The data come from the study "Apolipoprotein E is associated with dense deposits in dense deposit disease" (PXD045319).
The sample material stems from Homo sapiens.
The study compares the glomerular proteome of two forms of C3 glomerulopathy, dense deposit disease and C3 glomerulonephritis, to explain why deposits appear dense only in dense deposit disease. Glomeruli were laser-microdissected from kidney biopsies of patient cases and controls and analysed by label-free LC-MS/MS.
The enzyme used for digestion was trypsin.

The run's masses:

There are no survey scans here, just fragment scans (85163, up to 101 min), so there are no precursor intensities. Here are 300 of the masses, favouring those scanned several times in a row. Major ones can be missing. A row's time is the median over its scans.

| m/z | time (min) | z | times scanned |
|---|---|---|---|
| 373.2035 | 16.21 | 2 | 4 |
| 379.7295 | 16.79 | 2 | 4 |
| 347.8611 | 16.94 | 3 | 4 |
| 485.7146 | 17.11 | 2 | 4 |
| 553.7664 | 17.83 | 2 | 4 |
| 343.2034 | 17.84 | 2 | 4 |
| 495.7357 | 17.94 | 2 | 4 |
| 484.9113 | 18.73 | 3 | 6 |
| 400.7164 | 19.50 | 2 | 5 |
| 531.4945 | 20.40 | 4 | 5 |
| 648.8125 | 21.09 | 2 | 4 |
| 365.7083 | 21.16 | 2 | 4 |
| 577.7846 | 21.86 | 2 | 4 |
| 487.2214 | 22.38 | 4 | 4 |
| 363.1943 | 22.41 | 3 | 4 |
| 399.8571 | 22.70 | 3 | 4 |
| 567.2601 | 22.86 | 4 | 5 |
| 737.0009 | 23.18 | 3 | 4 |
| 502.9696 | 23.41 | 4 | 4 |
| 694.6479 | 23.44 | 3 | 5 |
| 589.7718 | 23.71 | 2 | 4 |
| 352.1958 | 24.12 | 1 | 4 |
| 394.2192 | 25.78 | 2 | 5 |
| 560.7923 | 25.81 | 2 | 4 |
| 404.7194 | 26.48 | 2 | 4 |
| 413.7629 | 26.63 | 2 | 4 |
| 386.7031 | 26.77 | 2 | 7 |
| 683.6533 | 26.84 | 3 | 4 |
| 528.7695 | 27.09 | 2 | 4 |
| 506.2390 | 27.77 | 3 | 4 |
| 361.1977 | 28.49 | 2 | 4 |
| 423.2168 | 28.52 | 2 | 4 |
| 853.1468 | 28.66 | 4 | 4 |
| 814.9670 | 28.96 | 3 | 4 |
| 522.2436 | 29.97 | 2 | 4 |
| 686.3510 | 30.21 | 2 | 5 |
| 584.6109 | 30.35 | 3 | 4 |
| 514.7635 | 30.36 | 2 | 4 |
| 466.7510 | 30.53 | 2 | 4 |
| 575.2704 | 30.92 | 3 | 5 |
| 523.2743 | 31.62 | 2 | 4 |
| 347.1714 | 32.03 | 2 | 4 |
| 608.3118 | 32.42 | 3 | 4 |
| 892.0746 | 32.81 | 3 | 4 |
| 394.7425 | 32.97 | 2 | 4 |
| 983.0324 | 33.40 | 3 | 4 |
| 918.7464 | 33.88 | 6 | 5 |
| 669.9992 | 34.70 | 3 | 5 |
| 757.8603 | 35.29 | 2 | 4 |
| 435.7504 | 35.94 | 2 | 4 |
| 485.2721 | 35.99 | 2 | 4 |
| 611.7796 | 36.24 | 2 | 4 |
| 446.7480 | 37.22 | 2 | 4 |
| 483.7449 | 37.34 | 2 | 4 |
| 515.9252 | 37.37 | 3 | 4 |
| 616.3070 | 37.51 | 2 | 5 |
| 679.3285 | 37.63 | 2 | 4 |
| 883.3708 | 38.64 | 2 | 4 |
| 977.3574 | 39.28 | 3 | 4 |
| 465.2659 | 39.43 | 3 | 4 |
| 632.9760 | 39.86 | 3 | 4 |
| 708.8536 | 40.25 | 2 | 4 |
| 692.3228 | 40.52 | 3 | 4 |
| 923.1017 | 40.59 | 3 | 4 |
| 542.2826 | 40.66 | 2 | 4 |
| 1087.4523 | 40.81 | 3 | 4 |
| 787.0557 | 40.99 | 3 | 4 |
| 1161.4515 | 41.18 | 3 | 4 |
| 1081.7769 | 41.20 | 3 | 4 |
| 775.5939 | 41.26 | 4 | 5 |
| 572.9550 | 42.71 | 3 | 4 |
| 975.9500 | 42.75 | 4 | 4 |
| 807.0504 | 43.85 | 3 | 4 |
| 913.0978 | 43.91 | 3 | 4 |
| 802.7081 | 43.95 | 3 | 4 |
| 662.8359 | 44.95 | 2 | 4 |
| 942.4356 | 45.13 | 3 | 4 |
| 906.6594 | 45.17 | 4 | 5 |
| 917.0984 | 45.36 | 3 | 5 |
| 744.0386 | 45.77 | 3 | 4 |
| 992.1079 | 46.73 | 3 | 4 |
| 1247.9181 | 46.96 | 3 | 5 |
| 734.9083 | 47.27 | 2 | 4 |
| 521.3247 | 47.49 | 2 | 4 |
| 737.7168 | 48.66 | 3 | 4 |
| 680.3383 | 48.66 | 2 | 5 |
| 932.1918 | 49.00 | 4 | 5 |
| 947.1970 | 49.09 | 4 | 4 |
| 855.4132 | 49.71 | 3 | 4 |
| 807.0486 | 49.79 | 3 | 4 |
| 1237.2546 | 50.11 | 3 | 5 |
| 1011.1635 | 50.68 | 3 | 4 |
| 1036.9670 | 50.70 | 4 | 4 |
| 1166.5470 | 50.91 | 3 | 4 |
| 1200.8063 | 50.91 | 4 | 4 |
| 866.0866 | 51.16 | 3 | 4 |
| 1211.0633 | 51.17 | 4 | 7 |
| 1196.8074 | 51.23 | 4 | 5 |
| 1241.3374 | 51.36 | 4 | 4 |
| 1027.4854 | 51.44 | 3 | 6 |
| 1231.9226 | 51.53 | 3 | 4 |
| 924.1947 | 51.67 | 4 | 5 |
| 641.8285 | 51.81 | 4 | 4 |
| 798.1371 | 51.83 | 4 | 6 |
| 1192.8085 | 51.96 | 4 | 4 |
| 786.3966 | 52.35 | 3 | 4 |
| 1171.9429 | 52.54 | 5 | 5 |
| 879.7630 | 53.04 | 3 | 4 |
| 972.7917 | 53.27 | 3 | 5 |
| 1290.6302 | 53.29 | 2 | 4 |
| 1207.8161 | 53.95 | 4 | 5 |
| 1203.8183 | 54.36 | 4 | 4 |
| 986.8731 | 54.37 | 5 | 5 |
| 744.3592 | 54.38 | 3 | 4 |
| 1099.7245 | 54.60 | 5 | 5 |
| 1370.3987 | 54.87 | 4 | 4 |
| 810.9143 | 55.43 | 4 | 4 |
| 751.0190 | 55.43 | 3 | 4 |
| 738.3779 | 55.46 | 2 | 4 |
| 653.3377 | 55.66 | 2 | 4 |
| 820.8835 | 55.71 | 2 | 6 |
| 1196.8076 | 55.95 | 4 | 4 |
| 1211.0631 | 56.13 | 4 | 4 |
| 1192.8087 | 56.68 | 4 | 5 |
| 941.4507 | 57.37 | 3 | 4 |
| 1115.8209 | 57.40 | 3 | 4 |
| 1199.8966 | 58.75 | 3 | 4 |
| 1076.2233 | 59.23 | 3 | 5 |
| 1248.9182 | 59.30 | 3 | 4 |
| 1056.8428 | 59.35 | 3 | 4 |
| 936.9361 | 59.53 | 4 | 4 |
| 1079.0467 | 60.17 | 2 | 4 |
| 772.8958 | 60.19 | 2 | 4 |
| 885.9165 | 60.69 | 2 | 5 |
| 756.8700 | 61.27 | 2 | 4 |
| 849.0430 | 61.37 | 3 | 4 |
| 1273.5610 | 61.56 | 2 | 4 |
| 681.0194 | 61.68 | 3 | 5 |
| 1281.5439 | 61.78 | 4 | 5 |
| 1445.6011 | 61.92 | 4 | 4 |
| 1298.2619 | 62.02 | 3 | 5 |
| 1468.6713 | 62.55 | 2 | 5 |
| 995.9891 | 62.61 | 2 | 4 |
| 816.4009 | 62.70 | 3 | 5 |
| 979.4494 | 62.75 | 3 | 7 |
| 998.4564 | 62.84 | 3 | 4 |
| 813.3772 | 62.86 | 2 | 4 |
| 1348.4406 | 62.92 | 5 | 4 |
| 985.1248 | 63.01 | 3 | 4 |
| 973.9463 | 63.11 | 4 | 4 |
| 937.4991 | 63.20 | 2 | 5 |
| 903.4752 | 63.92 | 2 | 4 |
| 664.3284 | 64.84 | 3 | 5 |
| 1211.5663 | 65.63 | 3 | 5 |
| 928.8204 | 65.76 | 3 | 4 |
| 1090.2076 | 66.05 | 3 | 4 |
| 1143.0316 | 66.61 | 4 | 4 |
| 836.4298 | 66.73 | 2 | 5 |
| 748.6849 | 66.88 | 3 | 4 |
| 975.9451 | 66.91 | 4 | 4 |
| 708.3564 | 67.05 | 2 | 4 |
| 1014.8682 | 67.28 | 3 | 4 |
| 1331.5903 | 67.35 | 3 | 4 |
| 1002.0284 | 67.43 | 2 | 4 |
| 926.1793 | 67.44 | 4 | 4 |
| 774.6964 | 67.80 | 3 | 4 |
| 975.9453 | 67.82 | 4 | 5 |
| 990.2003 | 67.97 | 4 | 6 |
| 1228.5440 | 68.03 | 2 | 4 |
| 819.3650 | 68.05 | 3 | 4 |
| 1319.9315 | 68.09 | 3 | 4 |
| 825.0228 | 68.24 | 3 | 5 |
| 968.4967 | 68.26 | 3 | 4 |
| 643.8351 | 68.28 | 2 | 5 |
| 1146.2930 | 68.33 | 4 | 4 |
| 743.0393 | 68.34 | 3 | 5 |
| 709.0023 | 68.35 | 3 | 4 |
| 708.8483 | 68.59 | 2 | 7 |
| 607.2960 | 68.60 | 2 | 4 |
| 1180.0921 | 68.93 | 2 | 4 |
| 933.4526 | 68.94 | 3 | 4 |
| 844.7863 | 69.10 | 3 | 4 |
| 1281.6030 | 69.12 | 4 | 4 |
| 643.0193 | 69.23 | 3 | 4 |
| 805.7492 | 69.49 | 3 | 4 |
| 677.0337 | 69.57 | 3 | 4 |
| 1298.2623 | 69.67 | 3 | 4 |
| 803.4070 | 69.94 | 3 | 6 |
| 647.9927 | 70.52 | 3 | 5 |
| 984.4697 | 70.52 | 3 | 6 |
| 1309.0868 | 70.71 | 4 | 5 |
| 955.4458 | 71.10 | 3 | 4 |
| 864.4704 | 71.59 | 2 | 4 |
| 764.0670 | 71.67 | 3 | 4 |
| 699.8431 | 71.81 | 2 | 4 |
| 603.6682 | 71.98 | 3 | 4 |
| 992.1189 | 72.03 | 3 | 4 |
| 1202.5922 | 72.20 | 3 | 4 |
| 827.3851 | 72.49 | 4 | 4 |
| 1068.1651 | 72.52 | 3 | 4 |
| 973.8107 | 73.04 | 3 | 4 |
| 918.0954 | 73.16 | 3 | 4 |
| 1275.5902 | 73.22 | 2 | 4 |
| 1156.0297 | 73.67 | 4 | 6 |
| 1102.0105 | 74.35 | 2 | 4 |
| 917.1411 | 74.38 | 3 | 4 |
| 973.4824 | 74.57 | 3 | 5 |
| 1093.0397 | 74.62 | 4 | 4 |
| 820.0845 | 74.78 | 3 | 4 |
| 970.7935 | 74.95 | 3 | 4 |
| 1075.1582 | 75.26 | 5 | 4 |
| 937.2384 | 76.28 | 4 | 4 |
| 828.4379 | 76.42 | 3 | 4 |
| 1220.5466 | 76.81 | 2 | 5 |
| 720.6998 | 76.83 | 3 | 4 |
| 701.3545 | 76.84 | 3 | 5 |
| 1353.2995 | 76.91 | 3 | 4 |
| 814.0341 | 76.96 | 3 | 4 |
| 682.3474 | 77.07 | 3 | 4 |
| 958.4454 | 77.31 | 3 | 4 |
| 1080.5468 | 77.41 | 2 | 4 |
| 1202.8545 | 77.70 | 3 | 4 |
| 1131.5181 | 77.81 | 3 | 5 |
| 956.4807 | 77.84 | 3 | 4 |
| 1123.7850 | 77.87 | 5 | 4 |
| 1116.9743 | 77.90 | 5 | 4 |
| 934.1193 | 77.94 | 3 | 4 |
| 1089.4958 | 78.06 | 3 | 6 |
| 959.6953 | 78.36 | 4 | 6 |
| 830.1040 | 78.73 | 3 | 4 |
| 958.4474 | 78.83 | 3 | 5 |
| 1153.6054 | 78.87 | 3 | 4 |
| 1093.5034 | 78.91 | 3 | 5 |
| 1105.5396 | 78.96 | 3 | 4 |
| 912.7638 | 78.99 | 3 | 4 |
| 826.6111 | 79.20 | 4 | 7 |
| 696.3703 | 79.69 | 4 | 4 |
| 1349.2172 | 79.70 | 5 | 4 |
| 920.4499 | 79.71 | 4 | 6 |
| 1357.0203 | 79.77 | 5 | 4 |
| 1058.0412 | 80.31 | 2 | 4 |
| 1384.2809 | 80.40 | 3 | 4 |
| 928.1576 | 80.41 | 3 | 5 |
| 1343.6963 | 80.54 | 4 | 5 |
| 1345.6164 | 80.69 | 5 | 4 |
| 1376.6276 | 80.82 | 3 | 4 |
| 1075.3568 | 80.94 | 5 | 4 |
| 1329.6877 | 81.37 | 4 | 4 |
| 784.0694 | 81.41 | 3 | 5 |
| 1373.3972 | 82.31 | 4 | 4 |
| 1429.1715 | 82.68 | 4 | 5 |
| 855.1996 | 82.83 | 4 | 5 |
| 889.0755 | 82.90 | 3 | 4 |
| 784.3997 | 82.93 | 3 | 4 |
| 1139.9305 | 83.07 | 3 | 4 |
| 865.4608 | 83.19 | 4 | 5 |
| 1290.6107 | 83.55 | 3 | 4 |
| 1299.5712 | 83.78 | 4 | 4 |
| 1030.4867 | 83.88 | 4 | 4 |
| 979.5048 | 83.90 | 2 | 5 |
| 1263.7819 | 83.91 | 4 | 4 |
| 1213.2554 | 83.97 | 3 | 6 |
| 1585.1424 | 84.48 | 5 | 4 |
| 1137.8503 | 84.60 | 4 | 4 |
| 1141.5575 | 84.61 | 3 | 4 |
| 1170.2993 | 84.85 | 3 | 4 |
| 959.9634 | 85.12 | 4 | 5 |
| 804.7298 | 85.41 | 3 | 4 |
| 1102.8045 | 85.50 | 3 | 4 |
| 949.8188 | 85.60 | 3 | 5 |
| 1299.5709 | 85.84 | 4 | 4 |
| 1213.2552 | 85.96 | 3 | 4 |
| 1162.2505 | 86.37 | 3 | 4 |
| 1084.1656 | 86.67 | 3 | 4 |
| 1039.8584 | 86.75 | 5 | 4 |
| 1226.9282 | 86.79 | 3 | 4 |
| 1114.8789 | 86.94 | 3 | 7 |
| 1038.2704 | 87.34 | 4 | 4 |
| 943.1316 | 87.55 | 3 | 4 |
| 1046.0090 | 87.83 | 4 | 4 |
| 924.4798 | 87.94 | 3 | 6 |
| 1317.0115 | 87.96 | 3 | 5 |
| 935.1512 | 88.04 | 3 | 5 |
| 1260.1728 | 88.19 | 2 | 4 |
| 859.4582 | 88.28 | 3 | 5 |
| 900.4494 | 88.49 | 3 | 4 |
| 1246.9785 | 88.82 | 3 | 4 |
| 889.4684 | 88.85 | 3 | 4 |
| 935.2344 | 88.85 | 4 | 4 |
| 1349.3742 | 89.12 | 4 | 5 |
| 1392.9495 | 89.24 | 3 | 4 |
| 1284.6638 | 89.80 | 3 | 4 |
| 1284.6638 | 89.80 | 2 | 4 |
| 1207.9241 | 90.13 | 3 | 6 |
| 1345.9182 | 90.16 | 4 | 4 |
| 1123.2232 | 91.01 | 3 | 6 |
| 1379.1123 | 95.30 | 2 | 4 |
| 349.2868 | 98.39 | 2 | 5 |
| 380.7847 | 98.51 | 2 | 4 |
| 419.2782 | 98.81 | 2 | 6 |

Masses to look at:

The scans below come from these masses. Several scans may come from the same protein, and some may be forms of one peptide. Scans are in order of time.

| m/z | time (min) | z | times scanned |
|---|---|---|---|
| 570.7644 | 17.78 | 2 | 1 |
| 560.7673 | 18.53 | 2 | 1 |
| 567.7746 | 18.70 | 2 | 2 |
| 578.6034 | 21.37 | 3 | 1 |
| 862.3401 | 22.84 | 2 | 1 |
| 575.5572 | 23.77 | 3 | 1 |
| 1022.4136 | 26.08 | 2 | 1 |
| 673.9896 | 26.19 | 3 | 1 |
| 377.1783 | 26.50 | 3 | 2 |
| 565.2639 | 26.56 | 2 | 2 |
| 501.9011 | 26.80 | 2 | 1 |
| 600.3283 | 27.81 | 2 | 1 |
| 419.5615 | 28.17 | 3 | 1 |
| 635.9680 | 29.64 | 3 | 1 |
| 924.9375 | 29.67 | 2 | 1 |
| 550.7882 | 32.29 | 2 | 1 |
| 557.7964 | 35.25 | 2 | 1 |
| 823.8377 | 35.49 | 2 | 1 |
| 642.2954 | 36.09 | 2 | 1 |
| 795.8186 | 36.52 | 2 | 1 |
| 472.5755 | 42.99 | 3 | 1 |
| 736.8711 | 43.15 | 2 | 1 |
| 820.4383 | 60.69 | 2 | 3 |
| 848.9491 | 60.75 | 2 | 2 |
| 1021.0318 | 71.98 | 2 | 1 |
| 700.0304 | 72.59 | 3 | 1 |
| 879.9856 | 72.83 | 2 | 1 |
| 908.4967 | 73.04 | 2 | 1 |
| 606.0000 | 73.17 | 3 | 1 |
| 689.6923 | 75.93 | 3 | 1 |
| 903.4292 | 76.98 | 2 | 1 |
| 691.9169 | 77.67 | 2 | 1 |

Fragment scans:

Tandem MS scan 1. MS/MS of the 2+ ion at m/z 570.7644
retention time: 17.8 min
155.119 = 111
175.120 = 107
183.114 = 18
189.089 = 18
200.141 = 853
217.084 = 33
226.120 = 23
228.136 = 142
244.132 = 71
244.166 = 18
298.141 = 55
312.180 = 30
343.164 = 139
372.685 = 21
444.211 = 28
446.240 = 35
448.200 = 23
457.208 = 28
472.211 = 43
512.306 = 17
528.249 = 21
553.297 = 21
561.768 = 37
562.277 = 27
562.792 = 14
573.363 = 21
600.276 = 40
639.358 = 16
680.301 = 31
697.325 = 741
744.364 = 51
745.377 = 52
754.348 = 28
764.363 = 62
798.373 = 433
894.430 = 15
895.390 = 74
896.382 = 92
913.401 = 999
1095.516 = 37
Interpretation: [Carbamidomethyl]-GIDTPQC[Carbamidomethyl]HR
Estimated probability: 65%
Other contenders: -
Identified fragments:
175.12  y1
189.09  int DT-CO
200.14  a2
217.08  int DT
226.12  int PQ
228.14  b2
312.18  y2
343.16  b3
444.21  b4
448.20  y7-H2O 2+
457.21  y7 2+
472.21  y3
561.77  precursor-H2O 2+
600.28  y4
680.30  y5-NH3
697.33  y5
798.37  y6
895.39  y7-H2O
896.38  y7-NH3
913.40  y7

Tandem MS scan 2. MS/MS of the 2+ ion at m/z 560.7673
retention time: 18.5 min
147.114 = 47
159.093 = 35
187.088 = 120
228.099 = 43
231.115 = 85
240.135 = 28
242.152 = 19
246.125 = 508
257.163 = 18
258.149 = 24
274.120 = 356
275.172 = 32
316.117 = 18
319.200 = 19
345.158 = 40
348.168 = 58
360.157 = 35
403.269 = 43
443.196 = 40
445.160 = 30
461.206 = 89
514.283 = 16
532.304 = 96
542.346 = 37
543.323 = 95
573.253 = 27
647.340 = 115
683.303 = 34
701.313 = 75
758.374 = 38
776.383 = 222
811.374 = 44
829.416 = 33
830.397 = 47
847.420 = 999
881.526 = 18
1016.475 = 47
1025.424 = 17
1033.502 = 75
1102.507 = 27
Interpretation: SWAEDEKQK
Estimated probability: 99%
Other contenders: -
Identified fragments:
147.11  y1
159.09  immonium W
246.13  a2
257.16  y2-H2O
258.15  y2-NH3
274.12  b2
275.17  y2
316.12  int AED
345.16  b3
403.27  y3
445.16  int AEDE
647.34  y5
758.37  y6-H2O
776.38  y6
829.42  y7-H2O
830.40  y7-NH3
847.42  y7
1016.48  y8-NH3
1033.50  y8

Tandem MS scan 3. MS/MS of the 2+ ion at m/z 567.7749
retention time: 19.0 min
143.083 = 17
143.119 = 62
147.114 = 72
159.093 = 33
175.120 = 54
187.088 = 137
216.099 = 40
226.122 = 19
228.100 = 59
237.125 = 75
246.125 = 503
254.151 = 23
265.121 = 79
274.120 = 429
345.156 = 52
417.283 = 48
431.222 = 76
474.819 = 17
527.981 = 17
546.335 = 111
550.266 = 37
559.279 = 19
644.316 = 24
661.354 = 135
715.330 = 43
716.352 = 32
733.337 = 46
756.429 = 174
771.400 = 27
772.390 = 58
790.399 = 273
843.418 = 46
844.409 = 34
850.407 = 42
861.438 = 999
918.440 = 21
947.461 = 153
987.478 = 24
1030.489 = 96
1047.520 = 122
Compared with scan 2, the neutral mass is about 14.02 Da heavier. Shared peaks include that scan's b2, b3 and y1. Moved by the same mass: scan 2's y3 to 417.28, y5 to 661.35, y6 to 790.40, y7 to 861.44, y8 to 1047.52.
Interpretation: SWAEDEK[Methyl]QK
Estimated probability: 80%
Other contenders: SWAEDEKQK[Methyl] 5%
Identified fragments for the first candidate:
147.11  y1
159.09  immonium W
246.13  a2
274.12  b2
345.16  b3
417.28  y3
431.22  y7 2+
546.34  y4
661.35  y5
772.39  y6-H2O
790.40  y6
843.42  y7-H2O
844.41  y7-NH3
861.44  y7
1030.49  y8-NH3
1047.52  y8

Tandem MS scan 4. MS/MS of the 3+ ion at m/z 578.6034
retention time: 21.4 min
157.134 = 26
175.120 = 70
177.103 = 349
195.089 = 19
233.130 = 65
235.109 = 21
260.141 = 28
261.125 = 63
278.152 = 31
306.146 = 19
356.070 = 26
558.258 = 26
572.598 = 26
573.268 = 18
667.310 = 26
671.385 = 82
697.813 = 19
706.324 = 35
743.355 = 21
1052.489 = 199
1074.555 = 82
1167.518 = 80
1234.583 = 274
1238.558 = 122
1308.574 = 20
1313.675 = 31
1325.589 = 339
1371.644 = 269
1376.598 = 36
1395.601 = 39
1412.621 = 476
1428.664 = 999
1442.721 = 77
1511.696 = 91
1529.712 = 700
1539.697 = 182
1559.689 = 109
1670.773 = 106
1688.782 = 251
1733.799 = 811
Interpretation: [Carbamidomethyl]-FTGHC[Carbamidomethyl]SC[Carbamidomethyl]RPGVSGVR
Estimated probability: 75%
Other contenders: FTGH[Carbamidomethyl]C[Carbamidomethyl]SC[Carbamidomethyl]RPGVSGVR 5%
Identified fragments for the first candidate:
175.12  y1
177.10  a1
195.09  int GH
278.15  a2
306.15  b2
572.60  precursor-H2O 3+
671.39  y7
706.32  y13-NH3 2+
1074.56  y10
1234.58  y11
1371.64  y12
1428.66  y13
1511.70  y14-H2O
1529.71  y14
1559.69  b14
1733.80  precursor

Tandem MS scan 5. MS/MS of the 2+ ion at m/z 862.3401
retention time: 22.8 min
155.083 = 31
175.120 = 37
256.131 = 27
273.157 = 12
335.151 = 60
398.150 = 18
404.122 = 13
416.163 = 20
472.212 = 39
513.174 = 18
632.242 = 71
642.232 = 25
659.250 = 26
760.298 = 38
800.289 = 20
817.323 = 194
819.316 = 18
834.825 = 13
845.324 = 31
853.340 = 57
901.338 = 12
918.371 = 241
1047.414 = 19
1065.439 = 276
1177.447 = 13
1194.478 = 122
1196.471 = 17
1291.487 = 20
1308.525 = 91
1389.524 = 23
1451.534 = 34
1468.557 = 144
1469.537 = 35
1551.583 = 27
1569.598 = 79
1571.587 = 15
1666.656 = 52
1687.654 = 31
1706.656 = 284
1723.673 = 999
Interpretation: GPTC[Carbamidomethyl]NEFTGQC[Carbamidomethyl]HC[Carbamidomethyl]R
Estimated probability: 99%
Other contenders: -
Identified fragments:
155.08  b2
175.12  y1
256.13  b3
335.15  y2
398.15  b4-H2O
416.16  b4
472.21  y3
513.17  b5-NH3
632.24  y4
659.25  b6
760.30  y5
800.29  y6-NH3
817.32  y6
853.34  precursor-H2O 2+
901.34  y7-NH3
918.37  y7
1065.44  y8
1177.45  y9-NH3
1194.48  y9
1291.49  y10-NH3
1308.53  y10
1389.52  b12
1451.53  y11-NH3
1468.56  y11
1551.58  y12-H2O
1569.60  y12
1666.66  y13
1723.67  precursor

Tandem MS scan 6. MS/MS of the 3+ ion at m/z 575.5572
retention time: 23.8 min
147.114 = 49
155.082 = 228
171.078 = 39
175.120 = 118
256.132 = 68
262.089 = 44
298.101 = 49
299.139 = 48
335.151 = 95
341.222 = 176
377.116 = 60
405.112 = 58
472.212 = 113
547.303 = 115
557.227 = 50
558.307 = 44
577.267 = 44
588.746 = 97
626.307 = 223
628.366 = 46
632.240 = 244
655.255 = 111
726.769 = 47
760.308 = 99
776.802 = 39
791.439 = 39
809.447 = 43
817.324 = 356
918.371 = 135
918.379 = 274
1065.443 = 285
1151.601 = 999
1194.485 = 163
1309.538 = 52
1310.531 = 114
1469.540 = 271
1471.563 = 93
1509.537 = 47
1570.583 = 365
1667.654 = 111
Compared with scan 5, the neutral mass is about 0.98 Da heavier. Recurring here: that scan's y2, y3, y4, y5, y6, y7, y8 and y9. Moved by the same mass: that scan's y11 to 1469.54, y12 to 1570.58, y13 to 1667.65.
Interpretation: GPTC[Carbamidomethyl]N[Deamidated]EFTGQC[Carbamidomethyl]HC[Carbamidomethyl]R
Estimated probability: 99%
Other contenders: -
Identified fragments:
155.08  b2
175.12  y1
256.13  b3
262.09  int TC[Carbamidomethyl]
298.10  int C[Carbamidomethyl]H
335.15  y2
377.12  int TC[Carbamidomethyl]N[Deamidated]
405.11  int C[Carbamidomethyl]N[Deamidated]E
472.21  y3
588.75  y9-H2O 2+
632.24  y4
655.26  y10 2+
726.77  y11-NH3 2+
760.31  y5
776.80  y12-H2O 2+
817.32  y6
918.37  y7
1065.44  y8
1194.49  y9
1469.54  y11
1570.58  y12
1667.65  y13

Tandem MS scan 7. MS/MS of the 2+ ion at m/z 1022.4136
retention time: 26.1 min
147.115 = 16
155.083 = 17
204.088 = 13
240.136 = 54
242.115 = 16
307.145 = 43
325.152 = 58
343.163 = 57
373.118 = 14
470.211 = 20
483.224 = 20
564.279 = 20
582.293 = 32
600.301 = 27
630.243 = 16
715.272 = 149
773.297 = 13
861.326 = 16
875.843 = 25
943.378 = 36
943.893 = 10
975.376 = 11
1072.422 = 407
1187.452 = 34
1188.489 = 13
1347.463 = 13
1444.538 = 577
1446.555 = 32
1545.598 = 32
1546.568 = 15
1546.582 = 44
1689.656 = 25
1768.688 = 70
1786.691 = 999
Interpretation: GTVPGSTPC[Carbamidomethyl]DPNSGSC[Carbamidomethyl]YC[Carbamidomethyl]K
Estimated probability: 99%
Other contenders: -
Identified fragments:
147.12  y1
155.08  int PG
240.14  b3-H2O
242.12  int PGS
307.15  y2
343.16  int PGST
373.12  int PC[Carbamidomethyl]D
470.21  y3
582.29  b7-H2O
600.30  b7
630.24  y4
773.30  y13 2+
861.33  y7
943.38  y17 2+
975.38  y8
1072.42  y9
1187.45  y10
1347.46  y11
1444.54  y12
1545.60  y13
1689.66  y15
1768.69  y16-H2O
1786.69  y16

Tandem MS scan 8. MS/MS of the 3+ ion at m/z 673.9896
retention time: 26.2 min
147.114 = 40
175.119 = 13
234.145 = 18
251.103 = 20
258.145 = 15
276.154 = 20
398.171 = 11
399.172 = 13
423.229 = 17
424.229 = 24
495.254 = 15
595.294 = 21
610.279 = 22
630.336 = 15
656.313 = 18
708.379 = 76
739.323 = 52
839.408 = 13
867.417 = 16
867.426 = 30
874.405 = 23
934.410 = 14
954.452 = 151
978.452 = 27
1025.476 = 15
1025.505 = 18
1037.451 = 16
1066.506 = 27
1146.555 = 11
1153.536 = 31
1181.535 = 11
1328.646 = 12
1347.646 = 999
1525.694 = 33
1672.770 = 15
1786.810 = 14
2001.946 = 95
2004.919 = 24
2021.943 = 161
Interpretation: HRTEALMDAQKEDFNSK
Estimated probability: 99%
Other contenders: -
Identified fragments:
147.11  y1
234.15  y2
276.15  b2-H2O
495.25  y4
595.29  b5
610.28  y5
708.38  b6
739.32  y6
839.41  b7
867.42  y7
954.45  b8
978.45  y8-NH3
1025.48  b9
1066.51  y9
1153.54  b10
1181.54  y10
1525.69  b13
1672.77  b14
1786.81  b15

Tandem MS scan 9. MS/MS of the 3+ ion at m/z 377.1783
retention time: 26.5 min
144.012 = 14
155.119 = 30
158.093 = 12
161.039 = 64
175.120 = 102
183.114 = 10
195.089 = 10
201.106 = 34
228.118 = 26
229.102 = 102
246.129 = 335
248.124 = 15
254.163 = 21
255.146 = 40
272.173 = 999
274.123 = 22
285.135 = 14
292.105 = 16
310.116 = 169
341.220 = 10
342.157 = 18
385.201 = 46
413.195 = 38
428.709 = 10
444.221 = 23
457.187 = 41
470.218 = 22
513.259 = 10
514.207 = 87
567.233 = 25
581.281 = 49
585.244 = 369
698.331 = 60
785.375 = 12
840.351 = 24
Interpretation: C[Carbamidomethyl]IAGFHGDPR
Estimated probability: 99%
Other contenders: -
Identified fragments:
158.09  y1-NH3
175.12  y1
195.09  int HG
246.13  a2
254.16  y2-H2O
255.15  y2-NH3
272.17  y2
274.12  b2
285.14  int FH
310.12  int HGD
342.16  int GFH
413.20  int AGFH
428.71  y8 2+
444.22  y4
457.19  int FHGD
581.28  y5
785.38  y7
840.35  b8-H2O

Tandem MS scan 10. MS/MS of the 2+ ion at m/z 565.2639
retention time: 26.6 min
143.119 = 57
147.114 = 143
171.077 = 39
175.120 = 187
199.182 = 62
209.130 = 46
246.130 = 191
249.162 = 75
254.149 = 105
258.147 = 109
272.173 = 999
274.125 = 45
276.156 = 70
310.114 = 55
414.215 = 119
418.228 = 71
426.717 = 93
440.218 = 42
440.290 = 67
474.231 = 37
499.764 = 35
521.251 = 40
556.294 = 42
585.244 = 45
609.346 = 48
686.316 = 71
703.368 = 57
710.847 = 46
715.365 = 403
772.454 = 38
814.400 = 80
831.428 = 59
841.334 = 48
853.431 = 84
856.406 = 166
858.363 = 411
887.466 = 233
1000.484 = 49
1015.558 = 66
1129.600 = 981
The same neutral mass as scan 9, at another charge and at about the same time. The peaks in common include scan 9's b2, y1 and y2.
Interpretation: C[Carbamidomethyl]IAGFHGDPR
Estimated probability: 90%
Other contenders: -
Identified fragments:
175.12  y1
246.13  a2
272.17  y2
274.13  b2
310.11  int HGD
686.32  b6
856.41  y8
858.36  b8

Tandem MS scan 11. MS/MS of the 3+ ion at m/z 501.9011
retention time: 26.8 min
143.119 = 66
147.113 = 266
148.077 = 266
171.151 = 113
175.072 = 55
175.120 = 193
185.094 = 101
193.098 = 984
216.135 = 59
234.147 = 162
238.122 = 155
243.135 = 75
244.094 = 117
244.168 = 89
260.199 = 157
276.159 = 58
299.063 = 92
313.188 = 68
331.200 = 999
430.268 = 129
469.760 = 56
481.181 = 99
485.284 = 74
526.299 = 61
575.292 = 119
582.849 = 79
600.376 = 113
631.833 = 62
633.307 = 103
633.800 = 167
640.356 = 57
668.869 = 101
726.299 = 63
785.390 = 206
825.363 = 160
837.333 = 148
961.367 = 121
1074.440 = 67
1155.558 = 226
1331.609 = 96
Interpretation: [Carbamidomethyl]-YQC[Carbamidomethyl]HEEGLVPSK
Estimated probability: 65%
Other contenders: -
Identified fragments:
147.11  y1
185.09  int PS
193.10  a1
216.14  y2-H2O
234.15  y2
313.19  y3-H2O
331.20  y3
430.27  y4
481.18  b7 2+
600.38  y6
633.31  y11-H2O 2+
633.80  y11-NH3 2+
1074.44  b8
1155.56  y10

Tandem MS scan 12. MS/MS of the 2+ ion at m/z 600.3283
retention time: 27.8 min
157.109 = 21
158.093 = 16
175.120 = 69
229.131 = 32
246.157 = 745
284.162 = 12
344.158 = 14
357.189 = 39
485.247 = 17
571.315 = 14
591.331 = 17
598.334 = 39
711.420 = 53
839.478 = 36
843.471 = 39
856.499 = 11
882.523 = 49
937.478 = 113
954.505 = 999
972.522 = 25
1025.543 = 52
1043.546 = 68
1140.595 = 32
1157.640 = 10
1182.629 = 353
Interpretation: RAEQLLQDAR
Estimated probability: 99%
Other contenders: -
Identified fragments:
157.11  y1-H2O
158.09  y1-NH3
175.12  y1
229.13  y2-NH3
246.16  y2
344.16  y3-NH3
357.19  b3
485.25  b4
591.33  precursor-H2O 2+
598.33  b5
711.42  b6
839.48  b7
843.47  y7
937.48  b8-NH3
954.51  b8
972.52  y8
1025.54  b9
1043.55  y9

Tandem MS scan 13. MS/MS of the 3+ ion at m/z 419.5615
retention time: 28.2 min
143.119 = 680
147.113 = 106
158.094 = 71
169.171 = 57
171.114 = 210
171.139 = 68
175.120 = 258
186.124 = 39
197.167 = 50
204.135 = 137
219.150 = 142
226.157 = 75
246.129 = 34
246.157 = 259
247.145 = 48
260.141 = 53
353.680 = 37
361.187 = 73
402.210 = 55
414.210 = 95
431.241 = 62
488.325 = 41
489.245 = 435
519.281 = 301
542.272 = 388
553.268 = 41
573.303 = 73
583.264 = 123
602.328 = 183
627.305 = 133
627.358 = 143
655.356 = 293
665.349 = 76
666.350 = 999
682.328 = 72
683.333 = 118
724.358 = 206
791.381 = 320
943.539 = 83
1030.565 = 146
Against scan 12, the neutral mass is about 57.02 Da heavier. Recurring here: that scan's y1 and y2. Shifted by that mass: scan 12's b3 to 414.21, b4 to 542.27, b5 to 655.36.
Interpretation: [Carbamidomethyl]-RAEQLLQDAR
Estimated probability: 65%
Other contenders: RAE[Carbamidomethyl]QLLQDAR 5%
Identified fragments for the first candidate:
158.09  y1-NH3
175.12  y1
246.16  y2
361.19  y3
414.21  b3
489.25  y4
542.27  b4
602.33  y5
627.36  a5
655.36  b5

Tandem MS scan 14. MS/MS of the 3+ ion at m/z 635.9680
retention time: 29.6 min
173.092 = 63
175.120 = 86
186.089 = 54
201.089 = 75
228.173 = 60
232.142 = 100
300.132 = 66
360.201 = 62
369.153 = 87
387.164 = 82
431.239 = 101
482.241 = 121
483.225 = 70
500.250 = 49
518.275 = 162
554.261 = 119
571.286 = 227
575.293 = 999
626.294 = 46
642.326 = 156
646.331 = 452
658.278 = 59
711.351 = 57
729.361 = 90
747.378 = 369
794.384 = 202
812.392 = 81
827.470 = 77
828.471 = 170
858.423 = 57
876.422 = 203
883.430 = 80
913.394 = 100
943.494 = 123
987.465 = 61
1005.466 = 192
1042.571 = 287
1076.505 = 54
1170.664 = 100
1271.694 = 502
Interpretation: [Carbamidomethyl]-AGNSLAASTAEETAGSAQGR
Estimated probability: 70%
Other contenders: -
Identified fragments:
173.09  int TA
175.12  y1
186.09  b2
201.09  int AE
232.14  y2
300.13  b3
360.20  y3
369.15  b4-H2O
387.16  b4
431.24  y4
482.24  b5-H2O
483.23  b5-NH3
500.25  b5
518.28  y5
554.26  b6-NH3
571.29  b6
575.29  y6
642.33  b7
646.33  y7
711.35  b8-H2O
729.36  b8
747.38  y8
812.39  b9-H2O
876.42  y9
883.43  b10-H2O
1005.47  y10
1076.51  y11

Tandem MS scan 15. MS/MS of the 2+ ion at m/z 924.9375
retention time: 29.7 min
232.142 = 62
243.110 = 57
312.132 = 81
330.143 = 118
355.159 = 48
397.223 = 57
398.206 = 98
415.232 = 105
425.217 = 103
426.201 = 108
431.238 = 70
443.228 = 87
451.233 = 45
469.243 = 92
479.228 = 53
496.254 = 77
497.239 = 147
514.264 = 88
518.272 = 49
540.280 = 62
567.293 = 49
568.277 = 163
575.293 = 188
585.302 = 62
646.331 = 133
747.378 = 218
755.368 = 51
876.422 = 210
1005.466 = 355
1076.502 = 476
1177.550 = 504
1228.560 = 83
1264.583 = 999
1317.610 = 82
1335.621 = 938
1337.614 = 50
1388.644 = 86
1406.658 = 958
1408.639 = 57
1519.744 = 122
Interpretation: AGNSLAASTAEETAGSAQGR
Estimated probability: 99%
Other contenders: -
Identified fragments:
232.14  y2
243.11  b3
312.13  b4-H2O
330.14  b4
415.23  a5
425.22  b5-H2O
426.20  b5-NH3
431.24  y4
443.23  b5
496.25  b6-H2O
497.24  b6-NH3
514.26  b6
518.27  y5
567.29  b7-H2O
568.28  b7-NH3
575.29  y6
585.30  b7
646.33  y7
747.38  y8
755.37  b9-H2O
876.42  y9
1005.47  y10
1076.50  y11
1177.55  y12
1264.58  y13
1317.61  y14-H2O
1335.62  y14
1388.64  y15-H2O
1406.66  y15
1519.74  y16

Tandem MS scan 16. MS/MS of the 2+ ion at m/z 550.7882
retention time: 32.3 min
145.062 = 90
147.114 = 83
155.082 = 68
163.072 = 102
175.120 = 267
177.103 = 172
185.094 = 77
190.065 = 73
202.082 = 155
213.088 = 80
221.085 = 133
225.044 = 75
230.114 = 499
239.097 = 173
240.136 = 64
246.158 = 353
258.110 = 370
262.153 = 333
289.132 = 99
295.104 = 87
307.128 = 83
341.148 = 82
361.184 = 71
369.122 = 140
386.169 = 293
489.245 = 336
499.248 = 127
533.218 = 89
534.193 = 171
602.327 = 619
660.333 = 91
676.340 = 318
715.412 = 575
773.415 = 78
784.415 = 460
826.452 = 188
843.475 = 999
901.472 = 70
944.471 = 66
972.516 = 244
Compared with scan 12, the neutral mass is about 99.08 Da lighter. Recurring here: scan 12's y1, y2, y7 and y8. Moved by the same mass: that scan's b3 to 258.11 (b2 here), b4 to 386.17 (b3 here), b5 to 499.25 (b4 here).
Interpretation: [Carbamidomethyl]-AEQLLQDAR
Estimated probability: 85%
Other contenders: -
Identified fragments:
175.12  y1
230.11  a2
246.16  y2
258.11  b2
361.18  y3
386.17  b3
489.25  y4
499.25  b4
602.33  y5
715.41  y6
826.45  y7-NH3
843.48  y7
972.52  y8

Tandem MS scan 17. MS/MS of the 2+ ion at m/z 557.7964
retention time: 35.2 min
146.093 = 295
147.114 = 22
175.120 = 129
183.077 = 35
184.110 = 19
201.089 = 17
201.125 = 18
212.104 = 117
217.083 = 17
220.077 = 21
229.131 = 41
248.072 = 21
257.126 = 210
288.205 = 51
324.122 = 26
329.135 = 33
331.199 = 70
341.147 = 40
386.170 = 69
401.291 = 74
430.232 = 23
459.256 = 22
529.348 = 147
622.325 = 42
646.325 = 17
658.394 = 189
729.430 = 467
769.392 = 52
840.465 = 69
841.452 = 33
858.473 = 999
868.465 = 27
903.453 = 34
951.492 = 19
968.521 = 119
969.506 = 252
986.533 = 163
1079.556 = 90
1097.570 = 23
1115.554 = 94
Interpretation: [Carbamidomethyl]-AQEAEQLLR
Estimated probability: 85%
Other contenders: -
Identified fragments:
175.12  y1
183.08  int EA-H2O
201.09  int EA
229.13  a2
257.13  b2
288.21  y2
386.17  b3
401.29  y3
529.35  y4
658.39  y5
729.43  y6
840.47  y7-H2O
841.45  y7-NH3
858.47  y7
968.52  y8-H2O
969.51  y8-NH3
986.53  y8

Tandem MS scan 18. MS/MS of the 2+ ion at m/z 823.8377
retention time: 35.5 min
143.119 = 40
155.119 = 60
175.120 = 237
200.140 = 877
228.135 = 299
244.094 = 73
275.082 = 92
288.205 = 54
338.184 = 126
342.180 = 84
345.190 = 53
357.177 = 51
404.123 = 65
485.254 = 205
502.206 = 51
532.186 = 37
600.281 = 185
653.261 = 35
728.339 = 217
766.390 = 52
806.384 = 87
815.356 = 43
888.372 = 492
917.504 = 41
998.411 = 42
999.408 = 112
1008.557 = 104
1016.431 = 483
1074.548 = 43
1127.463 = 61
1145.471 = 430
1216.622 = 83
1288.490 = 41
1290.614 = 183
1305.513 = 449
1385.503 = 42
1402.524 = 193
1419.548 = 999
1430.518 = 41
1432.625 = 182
Interpretation: [Carbamidomethyl]-GLNC[Carbamidomethyl]EQC[Carbamidomethyl]QDFYR
Estimated probability: 70%
Other contenders: -
Identified fragments:
175.12  y1
200.14  a2
228.14  b2
244.09  int QD
275.08  int NC[Carbamidomethyl]
338.18  y2
342.18  b3
404.12  int NC[Carbamidomethyl]E
485.25  y3
502.21  b4
532.19  int NC[Carbamidomethyl]EQ
600.28  y4
653.26  y9 2+
728.34  y5
888.37  y6
999.41  y7-NH3
1016.43  y7
1127.46  y8-H2O
1145.47  y8
1288.49  y9-NH3
1305.51  y9
1402.52  y10-NH3
1419.55  y10

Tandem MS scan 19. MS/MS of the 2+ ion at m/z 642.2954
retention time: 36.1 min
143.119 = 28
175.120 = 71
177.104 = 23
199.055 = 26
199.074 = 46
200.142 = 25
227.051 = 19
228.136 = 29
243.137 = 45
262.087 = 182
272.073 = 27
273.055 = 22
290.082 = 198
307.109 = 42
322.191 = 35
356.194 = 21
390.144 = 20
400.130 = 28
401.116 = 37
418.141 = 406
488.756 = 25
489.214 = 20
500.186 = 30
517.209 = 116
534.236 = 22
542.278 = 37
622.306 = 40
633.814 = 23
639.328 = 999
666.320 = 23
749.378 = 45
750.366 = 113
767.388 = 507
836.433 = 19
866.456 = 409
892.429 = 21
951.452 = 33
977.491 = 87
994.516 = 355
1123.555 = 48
Interpretation: C[Carbamidomethyl]EQVQPGYFR
Estimated probability: 99%
Other contenders: -
Identified fragments:
175.12  y1
200.14  int QV-CO
228.14  int QV
262.09  a2
272.07  b2-H2O
290.08  b2
322.19  y2
356.19  int QVQ
390.14  a3
400.13  b3-H2O
401.12  b3-NH3
418.14  b3
489.21  a4
500.19  b4-NH3
517.21  b4
542.28  y4
622.31  y5-NH3
639.33  y5
750.37  y6-NH3
767.39  y6
866.46  y7
977.49  y8-NH3
994.52  y8
1123.56  y9

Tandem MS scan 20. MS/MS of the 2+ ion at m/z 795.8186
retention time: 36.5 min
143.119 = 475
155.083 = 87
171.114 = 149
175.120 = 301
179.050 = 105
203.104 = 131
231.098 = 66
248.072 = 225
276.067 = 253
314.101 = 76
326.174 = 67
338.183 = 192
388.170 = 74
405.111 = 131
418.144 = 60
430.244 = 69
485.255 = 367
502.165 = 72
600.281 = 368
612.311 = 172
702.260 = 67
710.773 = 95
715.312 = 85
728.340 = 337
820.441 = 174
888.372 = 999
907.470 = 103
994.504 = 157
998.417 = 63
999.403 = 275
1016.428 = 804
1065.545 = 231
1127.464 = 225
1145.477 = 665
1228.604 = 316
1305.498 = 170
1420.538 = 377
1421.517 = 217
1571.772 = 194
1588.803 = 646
Interpretation: GLN[Deamidated]C[Carbamidomethyl]EQC[Carbamidomethyl]QDFYR
Estimated probability: 99%
Other contenders: -
Identified fragments:
143.12  a2
171.11  b2
175.12  y1
248.07  int N[Deamidated]C[Carbamidomethyl]-CO
276.07  int N[Deamidated]C[Carbamidomethyl]
338.18  y2
405.11  int N[Deamidated]C[Carbamidomethyl]E
418.14  int C[Carbamidomethyl]EQ
485.26  y3
600.28  y4
702.26  y10-NH3 2+
710.77  y10 2+
728.34  y5
888.37  y6
998.42  y7-H2O
999.40  y7-NH3
1016.43  y7
1127.46  y8-H2O
1145.48  y8
1305.50  y9
1420.54  y10

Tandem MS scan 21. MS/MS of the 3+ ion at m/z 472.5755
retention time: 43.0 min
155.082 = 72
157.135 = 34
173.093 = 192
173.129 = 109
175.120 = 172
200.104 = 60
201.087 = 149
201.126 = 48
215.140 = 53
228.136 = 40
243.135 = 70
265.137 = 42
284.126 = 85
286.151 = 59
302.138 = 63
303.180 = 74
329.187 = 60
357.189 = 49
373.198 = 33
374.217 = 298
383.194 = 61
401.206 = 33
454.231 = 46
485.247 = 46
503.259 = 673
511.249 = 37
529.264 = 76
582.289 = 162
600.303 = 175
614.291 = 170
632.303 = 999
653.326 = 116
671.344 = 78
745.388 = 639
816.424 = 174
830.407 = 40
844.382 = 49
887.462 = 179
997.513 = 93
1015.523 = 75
Interpretation: AETVQAALEEAQR
Estimated probability: 99%
Other contenders: -
Identified fragments:
173.09  a2
173.13  int TV-CO
175.12  y1
200.10  int QA
201.09  b2
201.13  int TV
215.14  int LE-CO
228.14  int VQ
243.14  int LE
284.13  b3-H2O
286.15  y2-NH3
302.14  b3
303.18  y2
329.19  int TVQ
357.19  y3-NH3
373.20  y6 2+
374.22  y3
383.19  b4-H2O
401.21  b4
485.25  y4-H2O
503.26  y4
511.25  b5-H2O
529.26  b5
582.29  b6-H2O
600.30  b6
614.29  y5-H2O
632.30  y5
653.33  b7-H2O
671.34  b7
745.39  y6
816.42  y7
887.46  y8
997.51  y9-H2O
1015.52  y9

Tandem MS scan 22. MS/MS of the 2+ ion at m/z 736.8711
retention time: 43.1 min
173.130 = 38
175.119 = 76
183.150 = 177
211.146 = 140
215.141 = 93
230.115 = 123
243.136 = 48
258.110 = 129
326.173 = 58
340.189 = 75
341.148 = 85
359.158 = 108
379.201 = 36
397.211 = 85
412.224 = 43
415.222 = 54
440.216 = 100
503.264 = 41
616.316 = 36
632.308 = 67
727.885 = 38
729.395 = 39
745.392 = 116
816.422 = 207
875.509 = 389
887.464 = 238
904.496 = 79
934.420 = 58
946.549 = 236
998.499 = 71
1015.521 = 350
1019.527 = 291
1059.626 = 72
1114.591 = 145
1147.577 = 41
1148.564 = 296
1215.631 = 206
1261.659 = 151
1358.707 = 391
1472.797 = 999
Relative to scan 21, this peptide measures about 57.02 Da heavier. The peaks in common include scan 21's y1, y4, y5, y6, y7, y8 and y9. Moved by the same mass: scan 21's b2 to 258.11, b3 to 359.16.
Interpretation: [Carbamidomethyl]-AETVQAALEEAQR
Estimated probability: 65%
Other contenders: AE[Carbamidomethyl]TVQAALEEAQR 5%
Identified fragments for the first candidate:
175.12  y1
230.12  a2
258.11  b2
341.15  b3-H2O
359.16  b3
440.22  b4-H2O
503.26  y4
632.31  y5
745.39  y6
816.42  y7
887.46  y8
998.50  y9-NH3
1015.52  y9
1114.59  y10
1215.63  y11

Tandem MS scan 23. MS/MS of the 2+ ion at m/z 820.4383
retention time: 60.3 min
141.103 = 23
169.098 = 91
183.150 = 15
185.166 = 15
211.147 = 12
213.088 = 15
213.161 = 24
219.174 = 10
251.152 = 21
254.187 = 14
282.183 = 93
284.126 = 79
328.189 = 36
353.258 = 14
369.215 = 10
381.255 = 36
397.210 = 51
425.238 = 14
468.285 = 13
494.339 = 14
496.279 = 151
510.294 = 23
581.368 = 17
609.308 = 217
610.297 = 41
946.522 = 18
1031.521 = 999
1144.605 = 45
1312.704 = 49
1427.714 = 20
Interpretation: VLDPAIPIPDPYSSR
Estimated probability: 90%
Other contenders: -
Identified fragments:
141.10  int PA-CO
169.10  int PA
183.15  int IP-CO
185.17  a2
211.15  int IP
213.09  int DP
213.16  b2
282.18  int PAI
284.13  int DPA
328.19  b3
397.21  int LDPA
425.24  b4
468.29  a5
496.28  b5
609.31  y5
1031.52  y9
1144.61  y10
1312.70  y12
1427.71  y13

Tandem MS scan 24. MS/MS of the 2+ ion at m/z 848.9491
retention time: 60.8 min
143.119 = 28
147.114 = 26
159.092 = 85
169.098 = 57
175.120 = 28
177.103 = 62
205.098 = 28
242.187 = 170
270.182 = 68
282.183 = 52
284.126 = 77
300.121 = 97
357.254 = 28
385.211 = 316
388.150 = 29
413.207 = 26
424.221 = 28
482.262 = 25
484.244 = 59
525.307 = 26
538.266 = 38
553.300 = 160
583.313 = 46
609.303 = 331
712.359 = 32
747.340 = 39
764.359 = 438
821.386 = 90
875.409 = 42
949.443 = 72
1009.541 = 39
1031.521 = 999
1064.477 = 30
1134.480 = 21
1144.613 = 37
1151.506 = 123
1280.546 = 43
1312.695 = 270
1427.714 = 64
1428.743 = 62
Against scan 23, the neutral mass is about 57.02 Da heavier. Recurring here: that scan's y5, y9, y10, y12 and y13. Moved by the same mass: that scan's b2 to 270.18, b3 to 385.21, b4 to 482.26, b5 to 553.30.
Interpretation: [Carbamidomethyl]-VLDPAIPIPDPYSSR
Estimated probability: 75%
Other contenders: -
Identified fragments:
169.10  int PA
175.12  y1
242.19  a2
270.18  b2
282.18  int PAI
284.13  int DPA
385.21  b3
482.26  b4
525.31  a5
553.30  b5
609.30  y5
821.39  y7
1031.52  y9
1144.61  y10
1312.70  y12
1427.71  y13

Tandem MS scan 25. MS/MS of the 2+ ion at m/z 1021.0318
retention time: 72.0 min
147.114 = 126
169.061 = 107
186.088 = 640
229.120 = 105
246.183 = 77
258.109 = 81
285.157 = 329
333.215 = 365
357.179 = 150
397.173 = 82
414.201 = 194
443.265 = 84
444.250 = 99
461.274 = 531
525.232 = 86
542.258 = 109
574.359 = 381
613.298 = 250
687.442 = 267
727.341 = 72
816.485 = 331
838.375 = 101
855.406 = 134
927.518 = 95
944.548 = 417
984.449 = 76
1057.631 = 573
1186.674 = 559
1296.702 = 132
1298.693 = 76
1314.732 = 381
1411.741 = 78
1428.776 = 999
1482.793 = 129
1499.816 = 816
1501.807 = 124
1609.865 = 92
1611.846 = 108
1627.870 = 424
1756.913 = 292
Interpretation: GQVEQANQELQELIQSVK
Estimated probability: 99%
Other contenders: -
Identified fragments:
147.11  y1
169.06  b2-NH3
186.09  b2
229.12  int VE
246.18  y2
258.11  int EQ
285.16  b3
333.22  y3
357.18  int QVE
397.17  b4-NH3
414.20  b4
443.27  y4-H2O
444.25  y4-NH3
461.27  y4
525.23  b5-NH3
542.26  b5
574.36  y5
613.30  b6
687.44  y6
727.34  b7
816.49  y7
838.38  b8-NH3
855.41  b8
927.52  y8-NH3
944.55  y8
984.45  b9
1057.63  y9
1186.67  y10
1314.73  y11
1411.74  y12-NH3
1428.78  y12
1482.79  y13-NH3
1499.82  y13
1609.87  y14-H2O
1627.87  y14
1756.91  y15

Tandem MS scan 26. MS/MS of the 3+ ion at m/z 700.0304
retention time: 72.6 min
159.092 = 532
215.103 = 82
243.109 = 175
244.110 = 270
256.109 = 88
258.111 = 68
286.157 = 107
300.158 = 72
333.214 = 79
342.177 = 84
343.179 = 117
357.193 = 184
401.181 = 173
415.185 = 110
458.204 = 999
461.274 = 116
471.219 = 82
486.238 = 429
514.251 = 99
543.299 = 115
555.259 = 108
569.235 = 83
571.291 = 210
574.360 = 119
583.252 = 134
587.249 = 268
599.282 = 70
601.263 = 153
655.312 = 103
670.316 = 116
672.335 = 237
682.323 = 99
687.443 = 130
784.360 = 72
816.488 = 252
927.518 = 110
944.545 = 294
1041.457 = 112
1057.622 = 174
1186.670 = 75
Against scan 25, the neutral mass is about 57.02 Da heavier. Recurring here: scan 25's y3, y4, y5, y6, y7, y8, y9 and y10. Shifted by that mass: scan 25's b2 to 243.11, b3 to 342.18, b4 to 471.22, b5 to 599.28, b6 to 670.32.
Interpretation: [Carbamidomethyl]-GQVEQANQELQELIQSVK
Estimated probability: 75%
Other contenders: -
Identified fragments:
243.11  b2
333.21  y3
342.18  b3
461.27  y4
471.22  b4
574.36  y5
599.28  b5
670.32  b6
687.44  y6
784.36  b7
816.49  y7
927.52  y8-NH3
944.55  y8
1041.46  b9
1057.62  y9
1186.67  y10

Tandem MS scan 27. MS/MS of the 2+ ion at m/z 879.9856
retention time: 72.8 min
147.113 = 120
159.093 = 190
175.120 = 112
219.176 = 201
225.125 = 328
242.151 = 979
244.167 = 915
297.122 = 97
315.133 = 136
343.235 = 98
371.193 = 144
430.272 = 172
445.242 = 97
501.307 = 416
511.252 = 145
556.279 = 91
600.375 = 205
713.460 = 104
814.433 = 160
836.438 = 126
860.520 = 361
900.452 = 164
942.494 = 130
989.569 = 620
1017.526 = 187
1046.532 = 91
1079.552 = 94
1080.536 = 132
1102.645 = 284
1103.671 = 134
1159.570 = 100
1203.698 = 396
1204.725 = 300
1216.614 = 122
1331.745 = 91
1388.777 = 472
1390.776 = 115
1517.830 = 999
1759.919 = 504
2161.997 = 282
Interpretation: LQEGQTLEFLVASVPK
Estimated probability: 99%
Other contenders: -
Identified fragments:
147.11  y1
225.13  b2-NH3
242.15  b2
244.17  y2
297.12  int QEG-H2O
315.13  int QEG
343.24  y3
371.19  b3
430.27  y4
501.31  y5
556.28  b5
600.38  y6
713.46  y7
814.43  y15-H2O 2+
860.52  y8
989.57  y9
1046.53  b9
1102.65  y10
1203.70  y11
1331.75  y12
1388.78  y13
1517.83  y14

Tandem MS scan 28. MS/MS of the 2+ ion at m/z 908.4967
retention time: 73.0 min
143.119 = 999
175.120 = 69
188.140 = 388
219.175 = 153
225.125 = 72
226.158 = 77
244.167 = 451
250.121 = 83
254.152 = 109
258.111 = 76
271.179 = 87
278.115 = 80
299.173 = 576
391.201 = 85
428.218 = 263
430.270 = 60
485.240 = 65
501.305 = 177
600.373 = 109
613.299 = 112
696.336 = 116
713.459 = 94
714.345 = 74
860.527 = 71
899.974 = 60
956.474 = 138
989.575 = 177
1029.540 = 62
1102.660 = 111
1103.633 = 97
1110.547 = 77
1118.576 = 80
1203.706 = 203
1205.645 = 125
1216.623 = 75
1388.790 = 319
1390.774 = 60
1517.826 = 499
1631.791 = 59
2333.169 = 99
Compared with scan 27, the neutral mass is about 57.02 Da heavier. The peaks in common include scan 27's y6, y7, y8, y9, y10, y11, y13 and y14. Shifted by that mass: that scan's b2 to 299.17, b3 to 428.22, b5 to 613.30.
Interpretation: [Carbamidomethyl]-LQEGQTLEFLVASVPK
Estimated probability: 70%
Other contenders: -
Identified fragments:
143.12  a1
226.16  y2-H2O
244.17  y2
258.11  int QE
271.18  a2
299.17  b2
428.22  b3
430.27  y4
485.24  b4
501.31  y5
600.37  y6
613.30  b5
696.34  b6-H2O
713.46  y7
714.35  b6
860.53  y8
956.47  b8
989.58  y9
1102.66  y10
1203.71  y11
1216.62  b10
1388.79  y13
1517.83  y14

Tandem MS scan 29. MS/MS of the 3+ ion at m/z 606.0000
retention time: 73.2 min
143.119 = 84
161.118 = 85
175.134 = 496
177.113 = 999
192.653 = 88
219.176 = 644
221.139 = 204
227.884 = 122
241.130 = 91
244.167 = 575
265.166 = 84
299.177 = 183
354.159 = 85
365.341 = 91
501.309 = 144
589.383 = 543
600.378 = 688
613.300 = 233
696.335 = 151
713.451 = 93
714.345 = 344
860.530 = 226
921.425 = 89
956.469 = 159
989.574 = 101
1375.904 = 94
Relative to scan 27, the neutral mass is about 57.02 Da heavier. Recurring here: that scan's y2, y5, y6, y7, y8 and y9. Shifted by that mass: that scan's b2 to 299.18, b5 to 613.30.
Interpretation: [Carbamidomethyl]-LQEGQTLEFLVASVPK
Estimated probability: 75%
Other contenders: -
Identified fragments:
143.12  a1
244.17  y2
299.18  b2
501.31  y5
600.38  y6
613.30  b5
696.34  b6-H2O
713.45  y7
714.35  b6
860.53  y8
956.47  b8
989.57  y9

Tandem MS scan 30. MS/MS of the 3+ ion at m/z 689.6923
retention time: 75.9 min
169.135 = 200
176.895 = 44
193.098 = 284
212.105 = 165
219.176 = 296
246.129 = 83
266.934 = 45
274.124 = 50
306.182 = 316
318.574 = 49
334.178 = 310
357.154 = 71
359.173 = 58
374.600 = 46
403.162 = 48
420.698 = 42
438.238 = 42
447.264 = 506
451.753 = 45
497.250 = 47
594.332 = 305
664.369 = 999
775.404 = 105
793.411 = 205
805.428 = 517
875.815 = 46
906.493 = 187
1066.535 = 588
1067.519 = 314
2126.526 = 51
Interpretation: [Carbamidomethyl]-YLIFPNPVC[Carbamidomethyl]LEPGISYK
Estimated probability: 75%
Other contenders: -
Identified fragments:
193.10  a1
212.11  int PN
246.13  int C[Carbamidomethyl]L-CO
274.12  int C[Carbamidomethyl]L
306.18  a2
334.18  b2
359.17  int FPN
447.26  b3
594.33  b4
664.37  y6
775.40  y7-H2O
793.41  y7
805.43  b6
906.49  y8
1066.54  y9

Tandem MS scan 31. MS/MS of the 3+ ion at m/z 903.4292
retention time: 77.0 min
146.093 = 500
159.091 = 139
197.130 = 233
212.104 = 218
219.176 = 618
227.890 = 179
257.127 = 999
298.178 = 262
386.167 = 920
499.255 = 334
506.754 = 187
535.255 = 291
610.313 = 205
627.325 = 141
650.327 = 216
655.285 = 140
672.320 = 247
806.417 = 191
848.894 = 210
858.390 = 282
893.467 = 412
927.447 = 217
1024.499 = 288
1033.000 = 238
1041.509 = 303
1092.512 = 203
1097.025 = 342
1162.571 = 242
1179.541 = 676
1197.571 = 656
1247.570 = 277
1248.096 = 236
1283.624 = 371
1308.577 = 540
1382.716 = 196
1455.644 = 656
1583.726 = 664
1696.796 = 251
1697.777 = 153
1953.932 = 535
Interpretation: [Carbamidomethyl]-AQELQQTGVLGAFESSFWHMQEK
Estimated probability: 70%
Other contenders: -
Identified fragments:
159.09  immonium W
257.13  b2
386.17  b3
499.26  b4
535.26  y4
627.33  b5
655.29  y5-NH3
672.32  y5
848.89  y14 2+
858.39  y6
1033.00  y18-NH3 2+
1041.51  y18 2+
1092.51  y8
1097.03  y19-NH3 2+
1179.54  y9
1308.58  y10
1382.72  b13-H2O
1455.64  y11
1583.73  y13
1696.80  y14
1953.93  y17

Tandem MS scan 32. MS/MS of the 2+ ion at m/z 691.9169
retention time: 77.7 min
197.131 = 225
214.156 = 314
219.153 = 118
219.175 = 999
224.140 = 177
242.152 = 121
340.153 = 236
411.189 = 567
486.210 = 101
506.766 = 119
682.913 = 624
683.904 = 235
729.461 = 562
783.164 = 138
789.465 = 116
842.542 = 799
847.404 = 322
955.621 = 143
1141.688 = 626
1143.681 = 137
Interpretation: QLDALLEALK[Formyl]LK
Estimated probability: 35%
Other contenders: -
Identified fragments:
214.16  a2
224.14  b2-H2O
242.15  b2
340.15  b3-NH3
411.19  b4-NH3
682.91  precursor-H2O 2+
729.46  y6
842.54  y7
955.62  y8
1141.69  y10

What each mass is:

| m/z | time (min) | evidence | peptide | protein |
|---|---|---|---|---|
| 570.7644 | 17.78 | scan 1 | [Carbamidomethyl]-GIDTPQC[Carbamidomethyl]HR (uncertain) | LAMB2, if the peptide is right |
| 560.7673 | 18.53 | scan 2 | SWAEDEKQK | LAMB2 |
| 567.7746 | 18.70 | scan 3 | SWAEDEK[Methyl]QK (site uncertain) | LAMB2 |
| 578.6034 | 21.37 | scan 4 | [Carbamidomethyl]-FTGHC[Carbamidomethyl]SC[Carbamidomethyl]RPGVSGVR (site uncertain) | LAMB2 |
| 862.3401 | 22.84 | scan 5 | GPTC[Carbamidomethyl]NEFTGQC[Carbamidomethyl]HC[Carbamidomethyl]R | LAMB2 |
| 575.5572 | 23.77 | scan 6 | GPTC[Carbamidomethyl]N[Deamidated]EFTGQC[Carbamidomethyl]HC[Carbamidomethyl]R | LAMB2 |
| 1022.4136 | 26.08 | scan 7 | GTVPGSTPC[Carbamidomethyl]DPNSGSC[Carbamidomethyl]YC[Carbamidomethyl]K | LAMB2 |
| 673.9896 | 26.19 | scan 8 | HRTEALMDAQKEDFNSK | LAMB2 |
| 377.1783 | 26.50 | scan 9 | C[Carbamidomethyl]IAGFHGDPR | LAMB2 |
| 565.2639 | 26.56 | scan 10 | C[Carbamidomethyl]IAGFHGDPR | LAMB2 |
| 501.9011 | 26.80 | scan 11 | [Carbamidomethyl]-YQC[Carbamidomethyl]HEEGLVPSK (uncertain) | LAMB2, if the peptide is right |
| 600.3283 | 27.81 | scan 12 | RAEQLLQDAR | LAMB2 |
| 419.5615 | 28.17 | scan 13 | [Carbamidomethyl]-RAEQLLQDAR (uncertain) | LAMB2, if the peptide is right |
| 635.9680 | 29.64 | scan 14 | [Carbamidomethyl]-AGNSLAASTAEETAGSAQGR (uncertain) | LAMB2, if the peptide is right |
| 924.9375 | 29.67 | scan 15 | AGNSLAASTAEETAGSAQGR | LAMB2 |
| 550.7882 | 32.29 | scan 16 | [Carbamidomethyl]-AEQLLQDAR | LAMB2 |
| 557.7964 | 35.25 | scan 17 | [Carbamidomethyl]-AQEAEQLLR | LAMB2 |
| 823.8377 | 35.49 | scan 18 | [Carbamidomethyl]-GLNC[Carbamidomethyl]EQC[Carbamidomethyl]QDFYR (uncertain) | LAMB2, if the peptide is right |
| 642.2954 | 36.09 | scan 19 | C[Carbamidomethyl]EQVQPGYFR | LAMB2 |
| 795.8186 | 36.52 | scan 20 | GLN[Deamidated]C[Carbamidomethyl]EQC[Carbamidomethyl]QDFYR | LAMB2 |
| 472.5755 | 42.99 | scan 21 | AETVQAALEEAQR | LAMB2 |
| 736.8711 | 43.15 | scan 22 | [Carbamidomethyl]-AETVQAALEEAQR (uncertain) | LAMB2, if the peptide is right |
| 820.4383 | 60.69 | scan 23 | VLDPAIPIPDPYSSR | LAMB2 |
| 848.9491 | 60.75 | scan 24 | [Carbamidomethyl]-VLDPAIPIPDPYSSR (uncertain) | LAMB2, if the peptide is right |
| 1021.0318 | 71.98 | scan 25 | GQVEQANQELQELIQSVK | LAMB2 |
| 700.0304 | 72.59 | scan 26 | [Carbamidomethyl]-GQVEQANQELQELIQSVK (uncertain) | LAMB2, if the peptide is right |
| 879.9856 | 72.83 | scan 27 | LQEGQTLEFLVASVPK | LAMB2 |
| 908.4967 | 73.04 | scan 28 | [Carbamidomethyl]-LQEGQTLEFLVASVPK (uncertain) | LAMB2, if the peptide is right |
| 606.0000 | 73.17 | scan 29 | [Carbamidomethyl]-LQEGQTLEFLVASVPK (uncertain) | LAMB2, if the peptide is right |
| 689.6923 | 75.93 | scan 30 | [Carbamidomethyl]-YLIFPNPVC[Carbamidomethyl]LEPGISYK (uncertain) | LAMB2, if the peptide is right |
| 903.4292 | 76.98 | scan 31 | [Carbamidomethyl]-AQELQQTGVLGAFESSFWHMQEK (uncertain) | LAMB2, if the peptide is right |
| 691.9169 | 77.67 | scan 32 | QLDALLEALK[Formyl]LK (only a guess) | LAMB2, if the peptide is right |

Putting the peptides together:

- Scans 2, 3, 4, 5, 6, 7, 8, 9, 10, 12, 15, 16, 17, 19, 20, 21, 23, 25 and 27: 16 peptides of Laminin subunit beta-2 (LAMB2, P55268). These scans cover residues 221-235, 318-329, 476-494, 552-561, 602-617, 908-917, 1104-1117, 1158-1172, 1366-1382, 1503-1520, 1582-1591, 1595-1616 and 1675-1703 of its 1798 residues. Scans 1, 11, 13, 14, 18, 22, 24, 26, 28, 29, 30, 31 and 32 may belong here too.